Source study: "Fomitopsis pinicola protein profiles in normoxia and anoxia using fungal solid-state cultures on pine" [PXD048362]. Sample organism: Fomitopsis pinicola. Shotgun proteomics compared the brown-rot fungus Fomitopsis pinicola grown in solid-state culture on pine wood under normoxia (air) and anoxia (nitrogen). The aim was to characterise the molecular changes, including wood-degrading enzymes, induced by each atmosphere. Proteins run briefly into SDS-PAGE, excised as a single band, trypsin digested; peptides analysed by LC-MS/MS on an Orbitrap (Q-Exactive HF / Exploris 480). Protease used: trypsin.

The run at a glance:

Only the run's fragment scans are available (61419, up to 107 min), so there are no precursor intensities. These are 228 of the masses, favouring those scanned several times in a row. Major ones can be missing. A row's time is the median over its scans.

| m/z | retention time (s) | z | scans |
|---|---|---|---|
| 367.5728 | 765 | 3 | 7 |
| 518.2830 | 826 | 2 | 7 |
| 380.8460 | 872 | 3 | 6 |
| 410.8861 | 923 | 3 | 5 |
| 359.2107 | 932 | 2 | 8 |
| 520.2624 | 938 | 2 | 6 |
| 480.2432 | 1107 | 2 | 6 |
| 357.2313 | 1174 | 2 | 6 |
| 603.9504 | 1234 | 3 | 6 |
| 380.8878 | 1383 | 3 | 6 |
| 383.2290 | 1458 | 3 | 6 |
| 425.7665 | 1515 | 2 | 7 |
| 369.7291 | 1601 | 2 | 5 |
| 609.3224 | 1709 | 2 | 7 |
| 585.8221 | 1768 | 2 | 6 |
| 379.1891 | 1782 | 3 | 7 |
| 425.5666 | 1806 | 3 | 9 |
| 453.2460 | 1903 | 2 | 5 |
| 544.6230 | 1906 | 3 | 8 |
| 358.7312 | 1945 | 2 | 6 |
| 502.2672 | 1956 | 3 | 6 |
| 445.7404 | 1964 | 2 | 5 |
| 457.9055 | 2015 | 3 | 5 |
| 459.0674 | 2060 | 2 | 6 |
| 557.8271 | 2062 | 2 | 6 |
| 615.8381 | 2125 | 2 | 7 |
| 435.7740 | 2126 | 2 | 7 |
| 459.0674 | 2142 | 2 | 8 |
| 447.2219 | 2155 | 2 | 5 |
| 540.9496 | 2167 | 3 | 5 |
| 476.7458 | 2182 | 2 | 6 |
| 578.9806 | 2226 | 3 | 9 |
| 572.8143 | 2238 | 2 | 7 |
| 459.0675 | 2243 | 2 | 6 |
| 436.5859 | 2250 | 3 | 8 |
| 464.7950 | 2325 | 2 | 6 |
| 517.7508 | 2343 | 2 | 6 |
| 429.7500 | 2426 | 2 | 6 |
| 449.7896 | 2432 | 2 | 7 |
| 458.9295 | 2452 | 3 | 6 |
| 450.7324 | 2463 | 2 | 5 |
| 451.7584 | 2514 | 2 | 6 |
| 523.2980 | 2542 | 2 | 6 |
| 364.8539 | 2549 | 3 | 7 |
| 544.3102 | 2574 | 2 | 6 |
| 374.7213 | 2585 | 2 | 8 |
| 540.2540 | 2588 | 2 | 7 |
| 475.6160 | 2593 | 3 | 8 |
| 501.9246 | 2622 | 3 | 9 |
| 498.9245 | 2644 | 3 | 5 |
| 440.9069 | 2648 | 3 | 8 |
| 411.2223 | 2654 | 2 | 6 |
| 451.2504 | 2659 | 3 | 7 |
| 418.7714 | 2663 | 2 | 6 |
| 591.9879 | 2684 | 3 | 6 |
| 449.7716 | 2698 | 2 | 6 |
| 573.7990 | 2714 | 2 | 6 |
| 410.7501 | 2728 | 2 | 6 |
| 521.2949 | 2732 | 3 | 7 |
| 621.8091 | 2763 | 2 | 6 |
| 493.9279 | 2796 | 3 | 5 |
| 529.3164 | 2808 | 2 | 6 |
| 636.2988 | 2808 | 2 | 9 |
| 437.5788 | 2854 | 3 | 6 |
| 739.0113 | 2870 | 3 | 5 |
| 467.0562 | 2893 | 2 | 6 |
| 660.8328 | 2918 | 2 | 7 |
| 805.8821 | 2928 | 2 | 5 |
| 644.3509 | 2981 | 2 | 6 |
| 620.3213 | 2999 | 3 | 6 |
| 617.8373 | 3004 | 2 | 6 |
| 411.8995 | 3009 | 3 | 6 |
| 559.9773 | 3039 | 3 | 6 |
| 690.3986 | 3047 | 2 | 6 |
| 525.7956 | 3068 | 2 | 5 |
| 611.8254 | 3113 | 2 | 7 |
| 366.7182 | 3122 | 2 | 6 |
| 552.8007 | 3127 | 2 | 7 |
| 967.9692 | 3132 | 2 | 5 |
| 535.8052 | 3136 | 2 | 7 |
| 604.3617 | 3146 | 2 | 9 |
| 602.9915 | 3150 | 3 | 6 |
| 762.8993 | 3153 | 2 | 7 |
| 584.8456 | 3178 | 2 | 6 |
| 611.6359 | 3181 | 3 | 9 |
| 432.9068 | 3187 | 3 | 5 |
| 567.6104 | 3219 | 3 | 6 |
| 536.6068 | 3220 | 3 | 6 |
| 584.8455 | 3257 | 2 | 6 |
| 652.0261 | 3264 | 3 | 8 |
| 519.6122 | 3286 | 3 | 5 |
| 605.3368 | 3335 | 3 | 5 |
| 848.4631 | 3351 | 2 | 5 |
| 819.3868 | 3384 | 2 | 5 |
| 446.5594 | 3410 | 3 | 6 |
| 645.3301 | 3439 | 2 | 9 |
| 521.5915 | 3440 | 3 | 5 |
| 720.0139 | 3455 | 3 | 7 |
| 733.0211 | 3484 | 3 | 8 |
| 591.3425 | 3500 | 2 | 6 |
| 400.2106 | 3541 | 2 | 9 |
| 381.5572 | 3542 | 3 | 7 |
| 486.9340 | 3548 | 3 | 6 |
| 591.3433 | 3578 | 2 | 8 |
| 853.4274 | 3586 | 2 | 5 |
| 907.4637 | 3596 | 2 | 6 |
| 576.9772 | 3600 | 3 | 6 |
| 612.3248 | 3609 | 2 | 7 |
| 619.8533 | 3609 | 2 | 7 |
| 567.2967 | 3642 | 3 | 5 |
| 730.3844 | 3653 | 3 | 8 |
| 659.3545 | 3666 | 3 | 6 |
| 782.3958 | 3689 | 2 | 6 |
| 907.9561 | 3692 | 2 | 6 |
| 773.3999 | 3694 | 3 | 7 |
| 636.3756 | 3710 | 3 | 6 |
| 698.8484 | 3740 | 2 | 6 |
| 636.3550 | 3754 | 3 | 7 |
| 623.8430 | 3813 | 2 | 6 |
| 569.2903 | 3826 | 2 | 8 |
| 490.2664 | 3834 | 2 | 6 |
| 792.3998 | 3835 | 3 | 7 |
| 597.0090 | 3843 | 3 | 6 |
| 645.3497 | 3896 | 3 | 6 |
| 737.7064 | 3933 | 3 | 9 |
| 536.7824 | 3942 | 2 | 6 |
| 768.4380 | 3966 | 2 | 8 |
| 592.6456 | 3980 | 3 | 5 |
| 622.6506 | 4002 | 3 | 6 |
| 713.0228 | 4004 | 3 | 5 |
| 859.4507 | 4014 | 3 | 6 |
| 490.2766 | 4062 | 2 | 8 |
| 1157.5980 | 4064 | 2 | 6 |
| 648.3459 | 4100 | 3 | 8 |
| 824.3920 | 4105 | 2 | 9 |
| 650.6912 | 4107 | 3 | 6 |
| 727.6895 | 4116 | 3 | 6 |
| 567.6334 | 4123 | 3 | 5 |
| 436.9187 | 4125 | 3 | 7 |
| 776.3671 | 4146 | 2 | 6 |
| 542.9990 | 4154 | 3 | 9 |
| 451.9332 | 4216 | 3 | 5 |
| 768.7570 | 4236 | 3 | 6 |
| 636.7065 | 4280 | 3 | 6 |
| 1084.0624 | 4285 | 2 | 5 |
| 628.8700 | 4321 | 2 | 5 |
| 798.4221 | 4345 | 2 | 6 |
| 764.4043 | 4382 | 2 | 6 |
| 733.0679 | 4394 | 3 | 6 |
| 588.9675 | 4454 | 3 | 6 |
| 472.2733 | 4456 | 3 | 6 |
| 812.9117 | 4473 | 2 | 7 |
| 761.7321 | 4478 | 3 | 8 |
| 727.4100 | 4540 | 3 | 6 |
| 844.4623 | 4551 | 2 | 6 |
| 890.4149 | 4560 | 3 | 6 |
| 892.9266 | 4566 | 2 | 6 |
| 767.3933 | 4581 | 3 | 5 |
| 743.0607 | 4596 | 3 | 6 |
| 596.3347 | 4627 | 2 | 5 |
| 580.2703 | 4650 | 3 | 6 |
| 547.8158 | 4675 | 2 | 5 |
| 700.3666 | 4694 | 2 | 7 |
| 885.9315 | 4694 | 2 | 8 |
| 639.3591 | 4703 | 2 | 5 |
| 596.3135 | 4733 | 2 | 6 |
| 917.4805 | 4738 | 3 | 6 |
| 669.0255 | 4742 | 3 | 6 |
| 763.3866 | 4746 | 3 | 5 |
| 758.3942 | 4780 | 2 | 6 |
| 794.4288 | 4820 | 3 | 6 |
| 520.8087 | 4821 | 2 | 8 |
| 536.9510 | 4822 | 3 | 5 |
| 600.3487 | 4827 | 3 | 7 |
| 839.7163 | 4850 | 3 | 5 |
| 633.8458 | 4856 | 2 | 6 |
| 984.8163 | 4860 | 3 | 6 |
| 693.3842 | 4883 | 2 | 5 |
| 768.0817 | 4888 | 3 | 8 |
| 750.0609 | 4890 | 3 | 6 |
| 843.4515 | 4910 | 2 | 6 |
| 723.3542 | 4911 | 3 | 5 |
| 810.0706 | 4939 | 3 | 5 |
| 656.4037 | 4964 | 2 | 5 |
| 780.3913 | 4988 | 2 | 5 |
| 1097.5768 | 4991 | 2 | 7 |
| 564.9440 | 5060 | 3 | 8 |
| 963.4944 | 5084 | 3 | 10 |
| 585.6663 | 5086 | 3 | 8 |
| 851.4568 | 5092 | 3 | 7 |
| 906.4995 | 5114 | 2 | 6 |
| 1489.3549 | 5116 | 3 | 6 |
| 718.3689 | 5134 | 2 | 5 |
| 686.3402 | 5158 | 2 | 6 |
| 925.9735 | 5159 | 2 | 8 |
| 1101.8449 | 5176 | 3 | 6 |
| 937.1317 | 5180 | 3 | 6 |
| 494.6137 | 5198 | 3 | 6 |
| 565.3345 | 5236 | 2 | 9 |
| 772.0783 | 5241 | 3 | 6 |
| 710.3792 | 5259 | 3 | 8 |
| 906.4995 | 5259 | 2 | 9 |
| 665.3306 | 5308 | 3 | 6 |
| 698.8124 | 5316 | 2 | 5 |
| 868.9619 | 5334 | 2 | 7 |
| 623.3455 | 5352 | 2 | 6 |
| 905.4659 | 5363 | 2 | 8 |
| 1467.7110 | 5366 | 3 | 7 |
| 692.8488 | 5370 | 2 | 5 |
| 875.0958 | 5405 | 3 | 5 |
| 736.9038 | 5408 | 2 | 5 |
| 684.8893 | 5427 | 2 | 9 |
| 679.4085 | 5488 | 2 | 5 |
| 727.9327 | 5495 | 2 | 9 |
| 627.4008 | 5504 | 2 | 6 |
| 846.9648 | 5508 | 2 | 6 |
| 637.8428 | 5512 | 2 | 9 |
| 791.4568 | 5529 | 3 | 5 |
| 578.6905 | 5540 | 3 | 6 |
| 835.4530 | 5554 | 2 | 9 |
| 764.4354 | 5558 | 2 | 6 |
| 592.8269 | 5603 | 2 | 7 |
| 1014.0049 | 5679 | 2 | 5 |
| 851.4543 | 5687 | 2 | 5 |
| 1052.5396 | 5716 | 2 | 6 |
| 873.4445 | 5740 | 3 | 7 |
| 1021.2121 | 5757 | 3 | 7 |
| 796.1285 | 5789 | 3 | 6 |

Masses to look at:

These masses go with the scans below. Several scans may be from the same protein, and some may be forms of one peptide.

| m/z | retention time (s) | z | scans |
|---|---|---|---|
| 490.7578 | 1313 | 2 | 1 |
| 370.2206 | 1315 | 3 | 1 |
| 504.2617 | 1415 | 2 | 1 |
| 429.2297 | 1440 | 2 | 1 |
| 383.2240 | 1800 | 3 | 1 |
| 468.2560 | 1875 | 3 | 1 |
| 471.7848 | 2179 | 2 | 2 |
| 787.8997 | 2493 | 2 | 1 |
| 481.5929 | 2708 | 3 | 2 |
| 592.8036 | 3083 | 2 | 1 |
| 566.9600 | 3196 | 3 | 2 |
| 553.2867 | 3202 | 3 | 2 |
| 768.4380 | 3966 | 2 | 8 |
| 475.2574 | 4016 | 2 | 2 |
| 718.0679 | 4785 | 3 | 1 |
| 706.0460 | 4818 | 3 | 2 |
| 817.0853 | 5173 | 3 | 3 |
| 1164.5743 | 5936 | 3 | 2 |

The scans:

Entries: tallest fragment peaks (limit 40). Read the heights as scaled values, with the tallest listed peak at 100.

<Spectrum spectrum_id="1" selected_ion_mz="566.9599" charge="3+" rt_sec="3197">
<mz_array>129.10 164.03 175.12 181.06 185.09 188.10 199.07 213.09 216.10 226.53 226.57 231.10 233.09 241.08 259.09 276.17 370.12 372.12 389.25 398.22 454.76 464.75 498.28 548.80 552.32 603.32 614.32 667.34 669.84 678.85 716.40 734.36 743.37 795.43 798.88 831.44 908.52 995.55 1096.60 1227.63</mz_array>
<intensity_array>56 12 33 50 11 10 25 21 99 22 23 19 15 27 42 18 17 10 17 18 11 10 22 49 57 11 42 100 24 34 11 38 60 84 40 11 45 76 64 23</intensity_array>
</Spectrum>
Fragment ions: 175.12 -> y1 +R
Peptide candidates: {"LGVIVDLSHTSDDTAR": 0.60}
Source protein: Dipeptidase (FOMPIDRAFT_1025455, S8DYR7, Fomitopsis schrenkii), if the peptide is right
Further peaks fit a co-eluting peptide: SQEEMTSLKDYITR, 3+, precursor 567.61. Ions: 216.10 -> b2, 276.17 -> y2, 389.25 -> y3, 552.32 -> y4, 667.34 -> y5, 795.43 -> y6, 908.52 -> y7, 995.55 -> y8, 1096.60 -> y9

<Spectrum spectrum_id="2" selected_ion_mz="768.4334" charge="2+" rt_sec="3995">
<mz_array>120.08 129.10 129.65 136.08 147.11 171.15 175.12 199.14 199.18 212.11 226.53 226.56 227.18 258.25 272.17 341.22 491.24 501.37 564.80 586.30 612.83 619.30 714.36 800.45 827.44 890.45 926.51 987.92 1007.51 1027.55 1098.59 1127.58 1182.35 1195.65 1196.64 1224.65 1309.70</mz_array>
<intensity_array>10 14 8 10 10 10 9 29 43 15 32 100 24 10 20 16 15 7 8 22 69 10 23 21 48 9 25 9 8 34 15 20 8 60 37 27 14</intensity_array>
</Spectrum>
Fragment ions: 175.12 -> y1 +R, 272.17 -> y2 +P, 586.30 -> y5 +GQE, 714.36 -> y6 +Q, 827.44 -> y7 +L, 926.51 -> y8 +V, 1027.55 -> y9 +T, 1098.59 -> y10 +A, 1195.65 -> y11 +P, 1309.70 -> y12 +N, 227.18 -> b2 +LI, 341.22 -> b3 +N, 199.18 -> a2, 212.11 -> internal-NP
Peptide candidates: {"LINPATVLQGQEPR": 0.99}
Source protein: MPN domain-containing protein (FOMPIDRAFT_1115224, S8FR46, Fomitopsis schrenkii)

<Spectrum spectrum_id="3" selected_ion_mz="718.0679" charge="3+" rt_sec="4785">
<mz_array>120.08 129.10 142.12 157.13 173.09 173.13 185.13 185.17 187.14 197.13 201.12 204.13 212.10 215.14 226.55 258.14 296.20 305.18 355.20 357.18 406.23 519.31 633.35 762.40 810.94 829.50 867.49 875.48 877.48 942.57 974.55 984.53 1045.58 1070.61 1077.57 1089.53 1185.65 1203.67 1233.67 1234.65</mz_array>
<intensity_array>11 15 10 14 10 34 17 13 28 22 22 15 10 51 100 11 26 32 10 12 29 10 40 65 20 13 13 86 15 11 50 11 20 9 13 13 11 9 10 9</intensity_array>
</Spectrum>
Fragment ions: 829.50 -> y8, 942.57 -> y9 +L, 1070.61 -> y10 +Q, 810.94 -> y16(2+), 867.49 -> y17(2+) +L, 984.53 -> y19(2+) +SF, 185.13 -> b2 +IA, 157.13 -> a2, 120.08 -> imm F
Peptide candidates: {"IASFLGVEGAHQLGNSLAVLR": 0.60, "IASFIGVEGAHQLGNSLAVLR": 0.30}
Leucine and isoleucine cannot be told apart here.
Source protein: Dipeptidase (FOMPIDRAFT_1025455, S8DYR7, Fomitopsis schrenkii)

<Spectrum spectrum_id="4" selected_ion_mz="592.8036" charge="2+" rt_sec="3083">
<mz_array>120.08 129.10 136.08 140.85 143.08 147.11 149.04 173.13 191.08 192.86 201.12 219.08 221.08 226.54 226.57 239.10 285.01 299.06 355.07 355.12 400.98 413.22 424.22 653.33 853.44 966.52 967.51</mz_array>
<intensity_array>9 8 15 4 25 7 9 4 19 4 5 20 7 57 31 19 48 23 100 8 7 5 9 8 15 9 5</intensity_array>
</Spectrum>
Fragment ions: 147.11 -> y1 +K, 424.22 -> y3 +YN, 653.33 -> y6 +SAA, 853.44 -> y8 +SL, 966.52 -> y9 +L, 219.08 -> b2 +SM, 129.10 -> y1-18, 191.08 -> a2, 136.08 -> imm Y
Peptide candidates: {"SMLSLSAAYNK": 0.99}
Source protein: MPN domain-containing protein (FOMPIDRAFT_1115224, S8FR46, Fomitopsis schrenkii)

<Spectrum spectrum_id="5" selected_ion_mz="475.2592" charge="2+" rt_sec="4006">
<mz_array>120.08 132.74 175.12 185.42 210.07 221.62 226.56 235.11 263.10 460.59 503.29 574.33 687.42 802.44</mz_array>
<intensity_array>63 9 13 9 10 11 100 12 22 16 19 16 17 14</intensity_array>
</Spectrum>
Fragment ions: 175.12 -> y1 +R, 503.29 -> y5, 574.33 -> y6 +A, 687.42 -> y7 +L, 802.44 -> y8 +D, 263.10 -> b2 +FD, 235.11 -> a2, 120.08 -> imm F
Peptide candidates: {"FDLAGLTGR": 0.99}
Source protein: Dipeptidase (FOMPIDRAFT_1025455, S8DYR7, Fomitopsis schrenkii)

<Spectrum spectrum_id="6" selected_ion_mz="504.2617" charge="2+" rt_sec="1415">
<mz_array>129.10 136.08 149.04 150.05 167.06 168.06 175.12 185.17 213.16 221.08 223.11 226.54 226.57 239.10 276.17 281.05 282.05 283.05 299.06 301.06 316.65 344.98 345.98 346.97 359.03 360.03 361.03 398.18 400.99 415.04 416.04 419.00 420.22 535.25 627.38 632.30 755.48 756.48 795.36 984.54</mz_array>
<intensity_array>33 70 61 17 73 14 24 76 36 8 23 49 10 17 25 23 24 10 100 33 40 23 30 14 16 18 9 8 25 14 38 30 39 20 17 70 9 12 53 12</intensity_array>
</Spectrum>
Fragment ions: 175.12 -> y1 +R, 276.17 -> y2 +T, 420.22 -> y4 +GS, 535.25 -> y5 +D, 632.30 -> y6 +P, 316.65 -> y6(2+), 795.36 -> y7 +Y, 398.18 -> y7(2+), 213.16 -> b2 +VI, 185.17 -> a2, 136.08 -> imm Y
Peptide candidates: {"VIYPDGSTR": 0.99}
Source protein: Phenylalanine--tRNA ligase beta subunit (FOMPIDRAFT_1026498, S8DIW7, Fomitopsis schrenkii)

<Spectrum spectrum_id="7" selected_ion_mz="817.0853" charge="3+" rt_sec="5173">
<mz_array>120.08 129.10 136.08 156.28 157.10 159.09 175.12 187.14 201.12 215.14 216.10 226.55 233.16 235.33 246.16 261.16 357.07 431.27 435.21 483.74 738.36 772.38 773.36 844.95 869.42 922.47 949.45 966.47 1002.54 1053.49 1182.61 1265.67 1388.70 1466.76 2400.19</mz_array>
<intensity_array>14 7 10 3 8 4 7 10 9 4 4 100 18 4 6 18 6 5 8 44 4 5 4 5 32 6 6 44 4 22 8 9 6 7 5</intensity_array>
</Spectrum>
Fragment ions: 175.12 -> y1 +R, 246.16 -> y2 +A, 869.42 -> y7, 435.21 -> y7(2+), 966.47 -> y8 +P, 483.74 -> y8(2+), 1053.49 -> y9 +S, 261.16 -> b2 +IF, 431.27 -> b4 +VA, 1182.61 -> b11, 949.45 -> y8-17, 1265.67 -> b12-18, 233.16 -> a2, 187.14 -> internal-TL-28, 201.12 -> internal-LS, 215.14 -> internal-TL, 120.08 -> imm F, 136.08 -> imm Y
Peptide candidates: {"IFVAIGTHDLDTLSPPFSYEAR": 0.90}
Source protein: Phenylalanine--tRNA ligase beta subunit (FOMPIDRAFT_1026498, S8DIW7, Fomitopsis schrenkii)

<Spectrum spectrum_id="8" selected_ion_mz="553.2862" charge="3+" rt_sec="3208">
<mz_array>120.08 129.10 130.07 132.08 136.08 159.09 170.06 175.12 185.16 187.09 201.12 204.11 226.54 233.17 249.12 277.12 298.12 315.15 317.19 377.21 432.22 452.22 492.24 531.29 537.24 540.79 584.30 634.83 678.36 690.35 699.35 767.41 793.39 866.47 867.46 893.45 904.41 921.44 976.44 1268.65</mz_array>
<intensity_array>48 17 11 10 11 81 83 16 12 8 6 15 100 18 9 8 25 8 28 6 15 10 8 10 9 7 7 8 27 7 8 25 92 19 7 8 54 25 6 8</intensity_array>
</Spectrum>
Fragment ions: 175.12 -> y1 +R, 377.21 -> y3 +TT, 492.24 -> y4 +D, 767.41 -> y6 +FK, 866.47 -> y7 +V, 540.79 -> y9(2+) +DV, 584.30 -> y10(2+) +S, 1268.65 -> y11 +T, 634.83 -> y11(2+), 699.35 -> y12(2+) +E, 690.35 -> y12-18(2+), 233.17 -> a2, 120.08 -> imm F
Peptide candidates: {"IFETSDVVFKDTTR": 0.99}
Source protein: Phenylalanine--tRNA ligase beta subunit (FOMPIDRAFT_1026498, S8DIW7, Fomitopsis schrenkii)
Further peaks fit a co-eluting peptide: WQDFVDAAR, 2+, precursor 554.26. Ions: 315.15 -> b2, 317.19 -> y3, 432.22 -> y4, 531.29 -> y5, 678.36 -> y6, 793.39 -> y7, 921.44 -> y8

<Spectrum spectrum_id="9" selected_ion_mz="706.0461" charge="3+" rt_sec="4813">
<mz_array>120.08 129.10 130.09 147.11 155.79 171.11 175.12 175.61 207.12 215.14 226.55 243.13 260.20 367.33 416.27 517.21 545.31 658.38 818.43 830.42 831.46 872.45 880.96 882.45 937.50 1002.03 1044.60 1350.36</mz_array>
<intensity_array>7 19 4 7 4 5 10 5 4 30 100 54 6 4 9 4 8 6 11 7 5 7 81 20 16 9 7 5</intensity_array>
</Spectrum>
Fragment ions: 175.12 -> y1 +R, 416.27 -> y4 +GIA, 545.31 -> y5 +E, 658.38 -> y6 +I, 818.43 -> y7 +C[Carbamidomethyl], 1044.60 -> y9 +LL, 880.96 -> y15(2+), 937.50 -> y16(2+) +I, 1002.03 -> y17(2+) +E, 243.13 -> b2 +IE, 872.45 -> y15-17(2+), 215.14 -> a2, 171.11 -> internal-GI
Peptide candidates: {"IEIPANRYDLLC[Carbamidomethyl]IEGIAR": 0.99}
Source protein: Phenylalanine--tRNA ligase beta subunit (FOMPIDRAFT_1026498, S8DIW7, Fomitopsis schrenkii)

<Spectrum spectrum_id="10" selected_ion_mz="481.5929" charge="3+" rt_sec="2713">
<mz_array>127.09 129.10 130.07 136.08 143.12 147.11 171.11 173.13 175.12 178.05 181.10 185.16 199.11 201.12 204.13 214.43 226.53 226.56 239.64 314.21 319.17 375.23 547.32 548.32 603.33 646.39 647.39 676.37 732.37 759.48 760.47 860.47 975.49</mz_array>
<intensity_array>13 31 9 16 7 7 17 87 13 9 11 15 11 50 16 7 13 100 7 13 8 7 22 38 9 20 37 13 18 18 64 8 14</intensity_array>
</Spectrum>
Fragment ions: 175.12 -> y1 +R, 603.33 -> y4 +ELW, 732.37 -> y5 +E, 860.47 -> y6 +K, 975.49 -> y7 +D, 199.11 -> b2 +PT, 181.10 -> b2-18, 171.11 -> a2
Peptide candidates: {"PTVAVDKEELWR": 0.90}
Source protein: Phenylalanine--tRNA ligase beta subunit (FOMPIDRAFT_1026498, S8DIW7, Fomitopsis schrenkii)

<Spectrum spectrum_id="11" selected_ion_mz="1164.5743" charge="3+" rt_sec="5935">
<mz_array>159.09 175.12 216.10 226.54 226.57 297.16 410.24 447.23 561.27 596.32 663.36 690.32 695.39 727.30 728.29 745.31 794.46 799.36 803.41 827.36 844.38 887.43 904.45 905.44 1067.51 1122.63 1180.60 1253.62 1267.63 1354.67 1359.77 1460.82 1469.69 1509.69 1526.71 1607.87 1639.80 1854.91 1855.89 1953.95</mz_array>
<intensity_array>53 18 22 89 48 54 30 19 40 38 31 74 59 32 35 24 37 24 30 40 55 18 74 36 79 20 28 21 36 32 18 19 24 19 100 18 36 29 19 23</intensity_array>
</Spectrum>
Fragment ions: none made
Peptide candidates: not identified

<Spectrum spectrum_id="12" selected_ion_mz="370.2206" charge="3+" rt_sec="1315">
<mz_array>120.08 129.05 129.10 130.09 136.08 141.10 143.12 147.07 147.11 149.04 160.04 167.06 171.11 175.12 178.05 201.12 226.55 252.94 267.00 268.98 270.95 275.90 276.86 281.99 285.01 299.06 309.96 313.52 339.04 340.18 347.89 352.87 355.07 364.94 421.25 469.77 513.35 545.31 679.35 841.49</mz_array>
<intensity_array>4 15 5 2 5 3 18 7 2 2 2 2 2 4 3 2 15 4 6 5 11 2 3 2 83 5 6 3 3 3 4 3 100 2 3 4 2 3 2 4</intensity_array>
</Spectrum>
Fragment ions: 147.11 -> y1 +K, 841.49 -> y7, 421.25 -> y7(2+), 469.77 -> y8(2+) +P, 313.52 -> y8(3+), 171.11 -> b2 +GL, 129.10 -> y1-18, 130.09 -> y1-17, 143.12 -> a2
Peptide candidates: {"GLPAERPQLK": 0.65}
Source protein: Phenylalanine--tRNA ligase beta subunit (FOMPIDRAFT_1026498, S8DIW7, Fomitopsis schrenkii), if the peptide is right

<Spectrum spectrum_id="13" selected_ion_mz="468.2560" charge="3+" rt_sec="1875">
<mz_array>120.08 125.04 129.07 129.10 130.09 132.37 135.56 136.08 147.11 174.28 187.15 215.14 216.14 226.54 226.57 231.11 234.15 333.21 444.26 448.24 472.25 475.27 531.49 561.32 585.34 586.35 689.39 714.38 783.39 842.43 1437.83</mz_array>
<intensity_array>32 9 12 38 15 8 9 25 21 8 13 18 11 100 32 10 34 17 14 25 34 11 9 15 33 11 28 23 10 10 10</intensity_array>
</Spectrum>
Fragment ions: 147.11 -> y1 +K, 234.15 -> y2 +S, 333.21 -> y3 +V, 448.24 -> y4 +D, 561.32 -> y5 +I, 689.39 -> y6 +Q, 472.25 -> b4, 585.34 -> b5 +L, 714.38 -> b6 +E, 842.43 -> b7 +Q, 129.10 -> y1-18, 130.09 -> y1-17, 216.14 -> y2-18, 120.08 -> b2-17(2+), 444.26 -> a4, 187.15 -> internal-TL-28, 215.14 -> internal-TL
Peptide candidates: {"VRDTLEQIDVSK": 0.99}
Source protein: Dipeptidase (FOMPIDRAFT_1025455, S8DYR7, Fomitopsis schrenkii)

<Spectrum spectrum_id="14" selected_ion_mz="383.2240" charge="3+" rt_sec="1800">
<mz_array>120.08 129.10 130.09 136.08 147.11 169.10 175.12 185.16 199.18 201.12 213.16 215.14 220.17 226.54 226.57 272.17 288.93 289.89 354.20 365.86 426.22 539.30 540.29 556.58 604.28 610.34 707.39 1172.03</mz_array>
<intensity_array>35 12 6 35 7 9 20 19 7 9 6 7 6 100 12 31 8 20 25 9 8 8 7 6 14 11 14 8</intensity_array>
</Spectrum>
Fragment ions: none made
Peptide candidates: no peptide assigned

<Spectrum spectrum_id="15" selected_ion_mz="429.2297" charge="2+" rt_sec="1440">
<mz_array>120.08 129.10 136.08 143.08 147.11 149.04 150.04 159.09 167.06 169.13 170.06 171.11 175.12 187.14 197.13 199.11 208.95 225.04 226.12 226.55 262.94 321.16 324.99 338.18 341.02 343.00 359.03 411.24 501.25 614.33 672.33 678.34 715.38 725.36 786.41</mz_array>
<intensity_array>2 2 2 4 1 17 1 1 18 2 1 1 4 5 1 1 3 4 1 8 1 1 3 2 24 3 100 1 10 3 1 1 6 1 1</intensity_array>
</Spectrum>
Fragment ions: 175.12 -> y1 +R, 338.18 -> y2 +Y, 501.25 -> y3 +Y, 614.33 -> y4 +I, 715.38 -> y5 +T, 786.41 -> y6 +A, 143.08 -> b2 +AA, 321.16 -> y2-17, 226.12 -> b3-18, 136.08 -> imm Y
Peptide candidates: {"AATIYYR": 0.90}
Source protein: Phenylalanine--tRNA ligase beta subunit (FOMPIDRAFT_1026498, S8DIW7, Fomitopsis schrenkii)

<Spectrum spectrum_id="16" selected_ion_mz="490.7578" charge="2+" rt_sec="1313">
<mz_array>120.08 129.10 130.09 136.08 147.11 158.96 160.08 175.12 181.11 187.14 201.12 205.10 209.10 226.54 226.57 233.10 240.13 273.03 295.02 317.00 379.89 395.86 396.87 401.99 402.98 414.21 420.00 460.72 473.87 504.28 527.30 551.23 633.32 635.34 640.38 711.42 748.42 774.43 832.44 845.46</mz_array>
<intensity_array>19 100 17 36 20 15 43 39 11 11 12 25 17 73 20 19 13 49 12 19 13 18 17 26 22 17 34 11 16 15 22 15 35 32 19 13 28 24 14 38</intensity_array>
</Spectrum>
Fragment ions: 147.11 -> y1 +K, 635.34 -> y7, 748.42 -> y8 +L, 233.10 -> b2 +MT, 129.10 -> y1-18, 130.09 -> y1-17, 201.12 -> y2-17, 832.44 -> y9-17, 205.10 -> a2
Peptide candidates: {"MTLSATASAK": 0.90}
Source protein: Phenylalanine--tRNA ligase beta subunit (FOMPIDRAFT_1026498, S8DIW7, Fomitopsis schrenkii)
Further peaks fit a co-eluting peptide: RQELLAKEESLR, 3+, precursor 491.28. Ions: 175.12 -> y1, 414.21 -> b3, 504.28 -> y4, 527.30 -> b4, 633.32 -> y5, 640.38 -> b5, 711.42 -> b6

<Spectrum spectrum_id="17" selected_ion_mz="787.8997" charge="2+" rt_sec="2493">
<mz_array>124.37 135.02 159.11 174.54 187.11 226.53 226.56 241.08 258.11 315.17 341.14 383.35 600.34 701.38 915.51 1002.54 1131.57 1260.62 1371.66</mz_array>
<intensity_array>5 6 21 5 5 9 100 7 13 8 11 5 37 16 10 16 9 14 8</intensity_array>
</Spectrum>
Fragment ions: 600.34 -> y5, 701.38 -> y6 +T, 915.51 -> y8 +TL, 1002.54 -> y9 +S, 1260.62 -> y11 +EE, 187.11 -> b2 +SV, 315.17 -> b3 +Q, 1371.66 -> y12-17, 159.11 -> a2, 258.11 -> internal-QE, 341.14 -> internal-PDQ
Peptide candidates: {"SVQEESTLTPDQLK": 0.90}
Source protein: MPN domain-containing protein (FOMPIDRAFT_1115224, S8FR46, Fomitopsis schrenkii)

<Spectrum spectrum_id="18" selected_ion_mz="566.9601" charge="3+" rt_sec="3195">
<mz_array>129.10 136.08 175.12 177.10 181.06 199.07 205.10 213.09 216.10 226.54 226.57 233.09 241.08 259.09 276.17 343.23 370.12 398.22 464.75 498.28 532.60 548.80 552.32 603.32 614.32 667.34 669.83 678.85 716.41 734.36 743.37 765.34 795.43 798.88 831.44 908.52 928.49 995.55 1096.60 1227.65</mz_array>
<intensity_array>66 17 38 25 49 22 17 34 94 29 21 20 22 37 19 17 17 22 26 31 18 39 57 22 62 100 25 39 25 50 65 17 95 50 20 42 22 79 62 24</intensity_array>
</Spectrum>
Fragment ions: 175.12 -> y1 +R, 765.34 -> y7
Peptide candidates: {"LGVIVDLSHTSDDTAR": 0.60}
Source protein: Dipeptidase (FOMPIDRAFT_1025455, S8DYR7, Fomitopsis schrenkii), if the peptide is right
Further peaks fit a co-eluting peptide: SQEEMTSLKDYITR, 3+, precursor 567.61. Ions: 216.10 -> b2, 276.17 -> y2, 552.32 -> y4, 667.34 -> y5, 795.43 -> y6, 908.52 -> y7, 995.55 -> y8, 1096.60 -> y9

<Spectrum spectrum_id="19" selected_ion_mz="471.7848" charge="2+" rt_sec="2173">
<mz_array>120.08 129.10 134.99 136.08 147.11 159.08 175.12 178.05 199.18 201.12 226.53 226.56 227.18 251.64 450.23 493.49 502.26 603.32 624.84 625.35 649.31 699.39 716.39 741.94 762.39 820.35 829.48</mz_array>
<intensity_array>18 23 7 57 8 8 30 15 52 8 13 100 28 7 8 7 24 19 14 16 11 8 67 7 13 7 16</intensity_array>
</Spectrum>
Fragment ions: 175.12 -> y1 +R, 502.26 -> y4 +PTE, 251.64 -> y4(2+), 603.32 -> y5 +T, 716.39 -> y6 +L, 829.48 -> y7 +L, 227.18 -> b2 +IL, 199.18 -> a2
Peptide candidates: {"ILLTPTER": 0.95}
Source protein: Mitochondrial carrier (DAEQUDRAFT_723232, A0A165SJ39, Daedalea quercina)

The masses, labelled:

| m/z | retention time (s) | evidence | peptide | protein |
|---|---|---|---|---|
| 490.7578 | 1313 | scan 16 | MTLSATASAK | Phenylalanine--tRNA ligase beta subunit (S8DIW7) |
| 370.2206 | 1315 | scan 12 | GLPAERPQLK (uncertain) | Phenylalanine--tRNA ligase beta subunit (S8DIW7), if the peptide is right |
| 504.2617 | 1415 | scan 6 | VIYPDGSTR | Phenylalanine--tRNA ligase beta subunit (S8DIW7) |
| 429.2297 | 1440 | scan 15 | AATIYYR | Phenylalanine--tRNA ligase beta subunit (S8DIW7) |
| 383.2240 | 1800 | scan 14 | unassigned | - |
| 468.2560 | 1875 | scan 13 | VRDTLEQIDVSK | Dipeptidase (S8DYR7) |
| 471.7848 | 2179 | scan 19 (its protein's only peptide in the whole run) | ILLTPTER | Mitochondrial carrier (A0A165SJ39) (rests on one peptide) |
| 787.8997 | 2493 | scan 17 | SVQEESTLTPDQLK | MPN domain-containing protein (S8FR46) |
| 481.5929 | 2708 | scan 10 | PTVAVDKEELWR | Phenylalanine--tRNA ligase beta subunit (S8DIW7) |
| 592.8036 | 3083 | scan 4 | SMLSLSAAYNK | MPN domain-containing protein (S8FR46) |
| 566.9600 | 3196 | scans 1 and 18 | LGVIVDLSHTSDDTAR (uncertain) | Dipeptidase (S8DYR7), if the peptide is right |
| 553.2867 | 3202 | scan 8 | IFETSDVVFKDTTR | Phenylalanine--tRNA ligase beta subunit (S8DIW7) |
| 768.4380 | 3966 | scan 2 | LINPATVLQGQEPR | MPN domain-containing protein (S8FR46) |
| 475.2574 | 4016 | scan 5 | FDLAGLTGR | Dipeptidase (S8DYR7) |
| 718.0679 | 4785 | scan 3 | IASFLGVEGAHQLGNSLAVLR (I or L uncertain) | Dipeptidase (S8DYR7) |
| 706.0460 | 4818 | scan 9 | IEIPANRYDLLC[Carbamidomethyl]IEGIAR | Phenylalanine--tRNA ligase beta subunit (S8DIW7) |
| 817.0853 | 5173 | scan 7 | IFVAIGTHDLDTLSPPFSYEAR | Phenylalanine--tRNA ligase beta subunit (S8DIW7) |
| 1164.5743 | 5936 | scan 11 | unassigned | - |

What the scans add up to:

- Scans 2, 4 and 17: 3 peptides of MPN domain-containing protein (FOMPIDRAFT_1115224, S8FR46, Fomitopsis schrenkii). These scans cover residues 153-166 and 238-262 of its 299 residues.
- Scans 3, 5 and 13: 3 peptides of Dipeptidase (FOMPIDRAFT_1025455, S8DYR7, Fomitopsis schrenkii). These scans cover residues 163-174, 202-222 and 407-415 of its 456 residues. Scans 1 and 18 may belong here too.
- Scans 6, 7, 8, 9, 10, 15 and 16: 7 peptides of Phenylalanine--tRNA ligase beta subunit (FOMPIDRAFT_1026498, S8DIW7, Fomitopsis schrenkii). These scans cover residues 2-13, 60-77, 153-174, 287-295, 332-341, 473-486 and 552-558 of its 631 residues. Scan 12 may belong here too.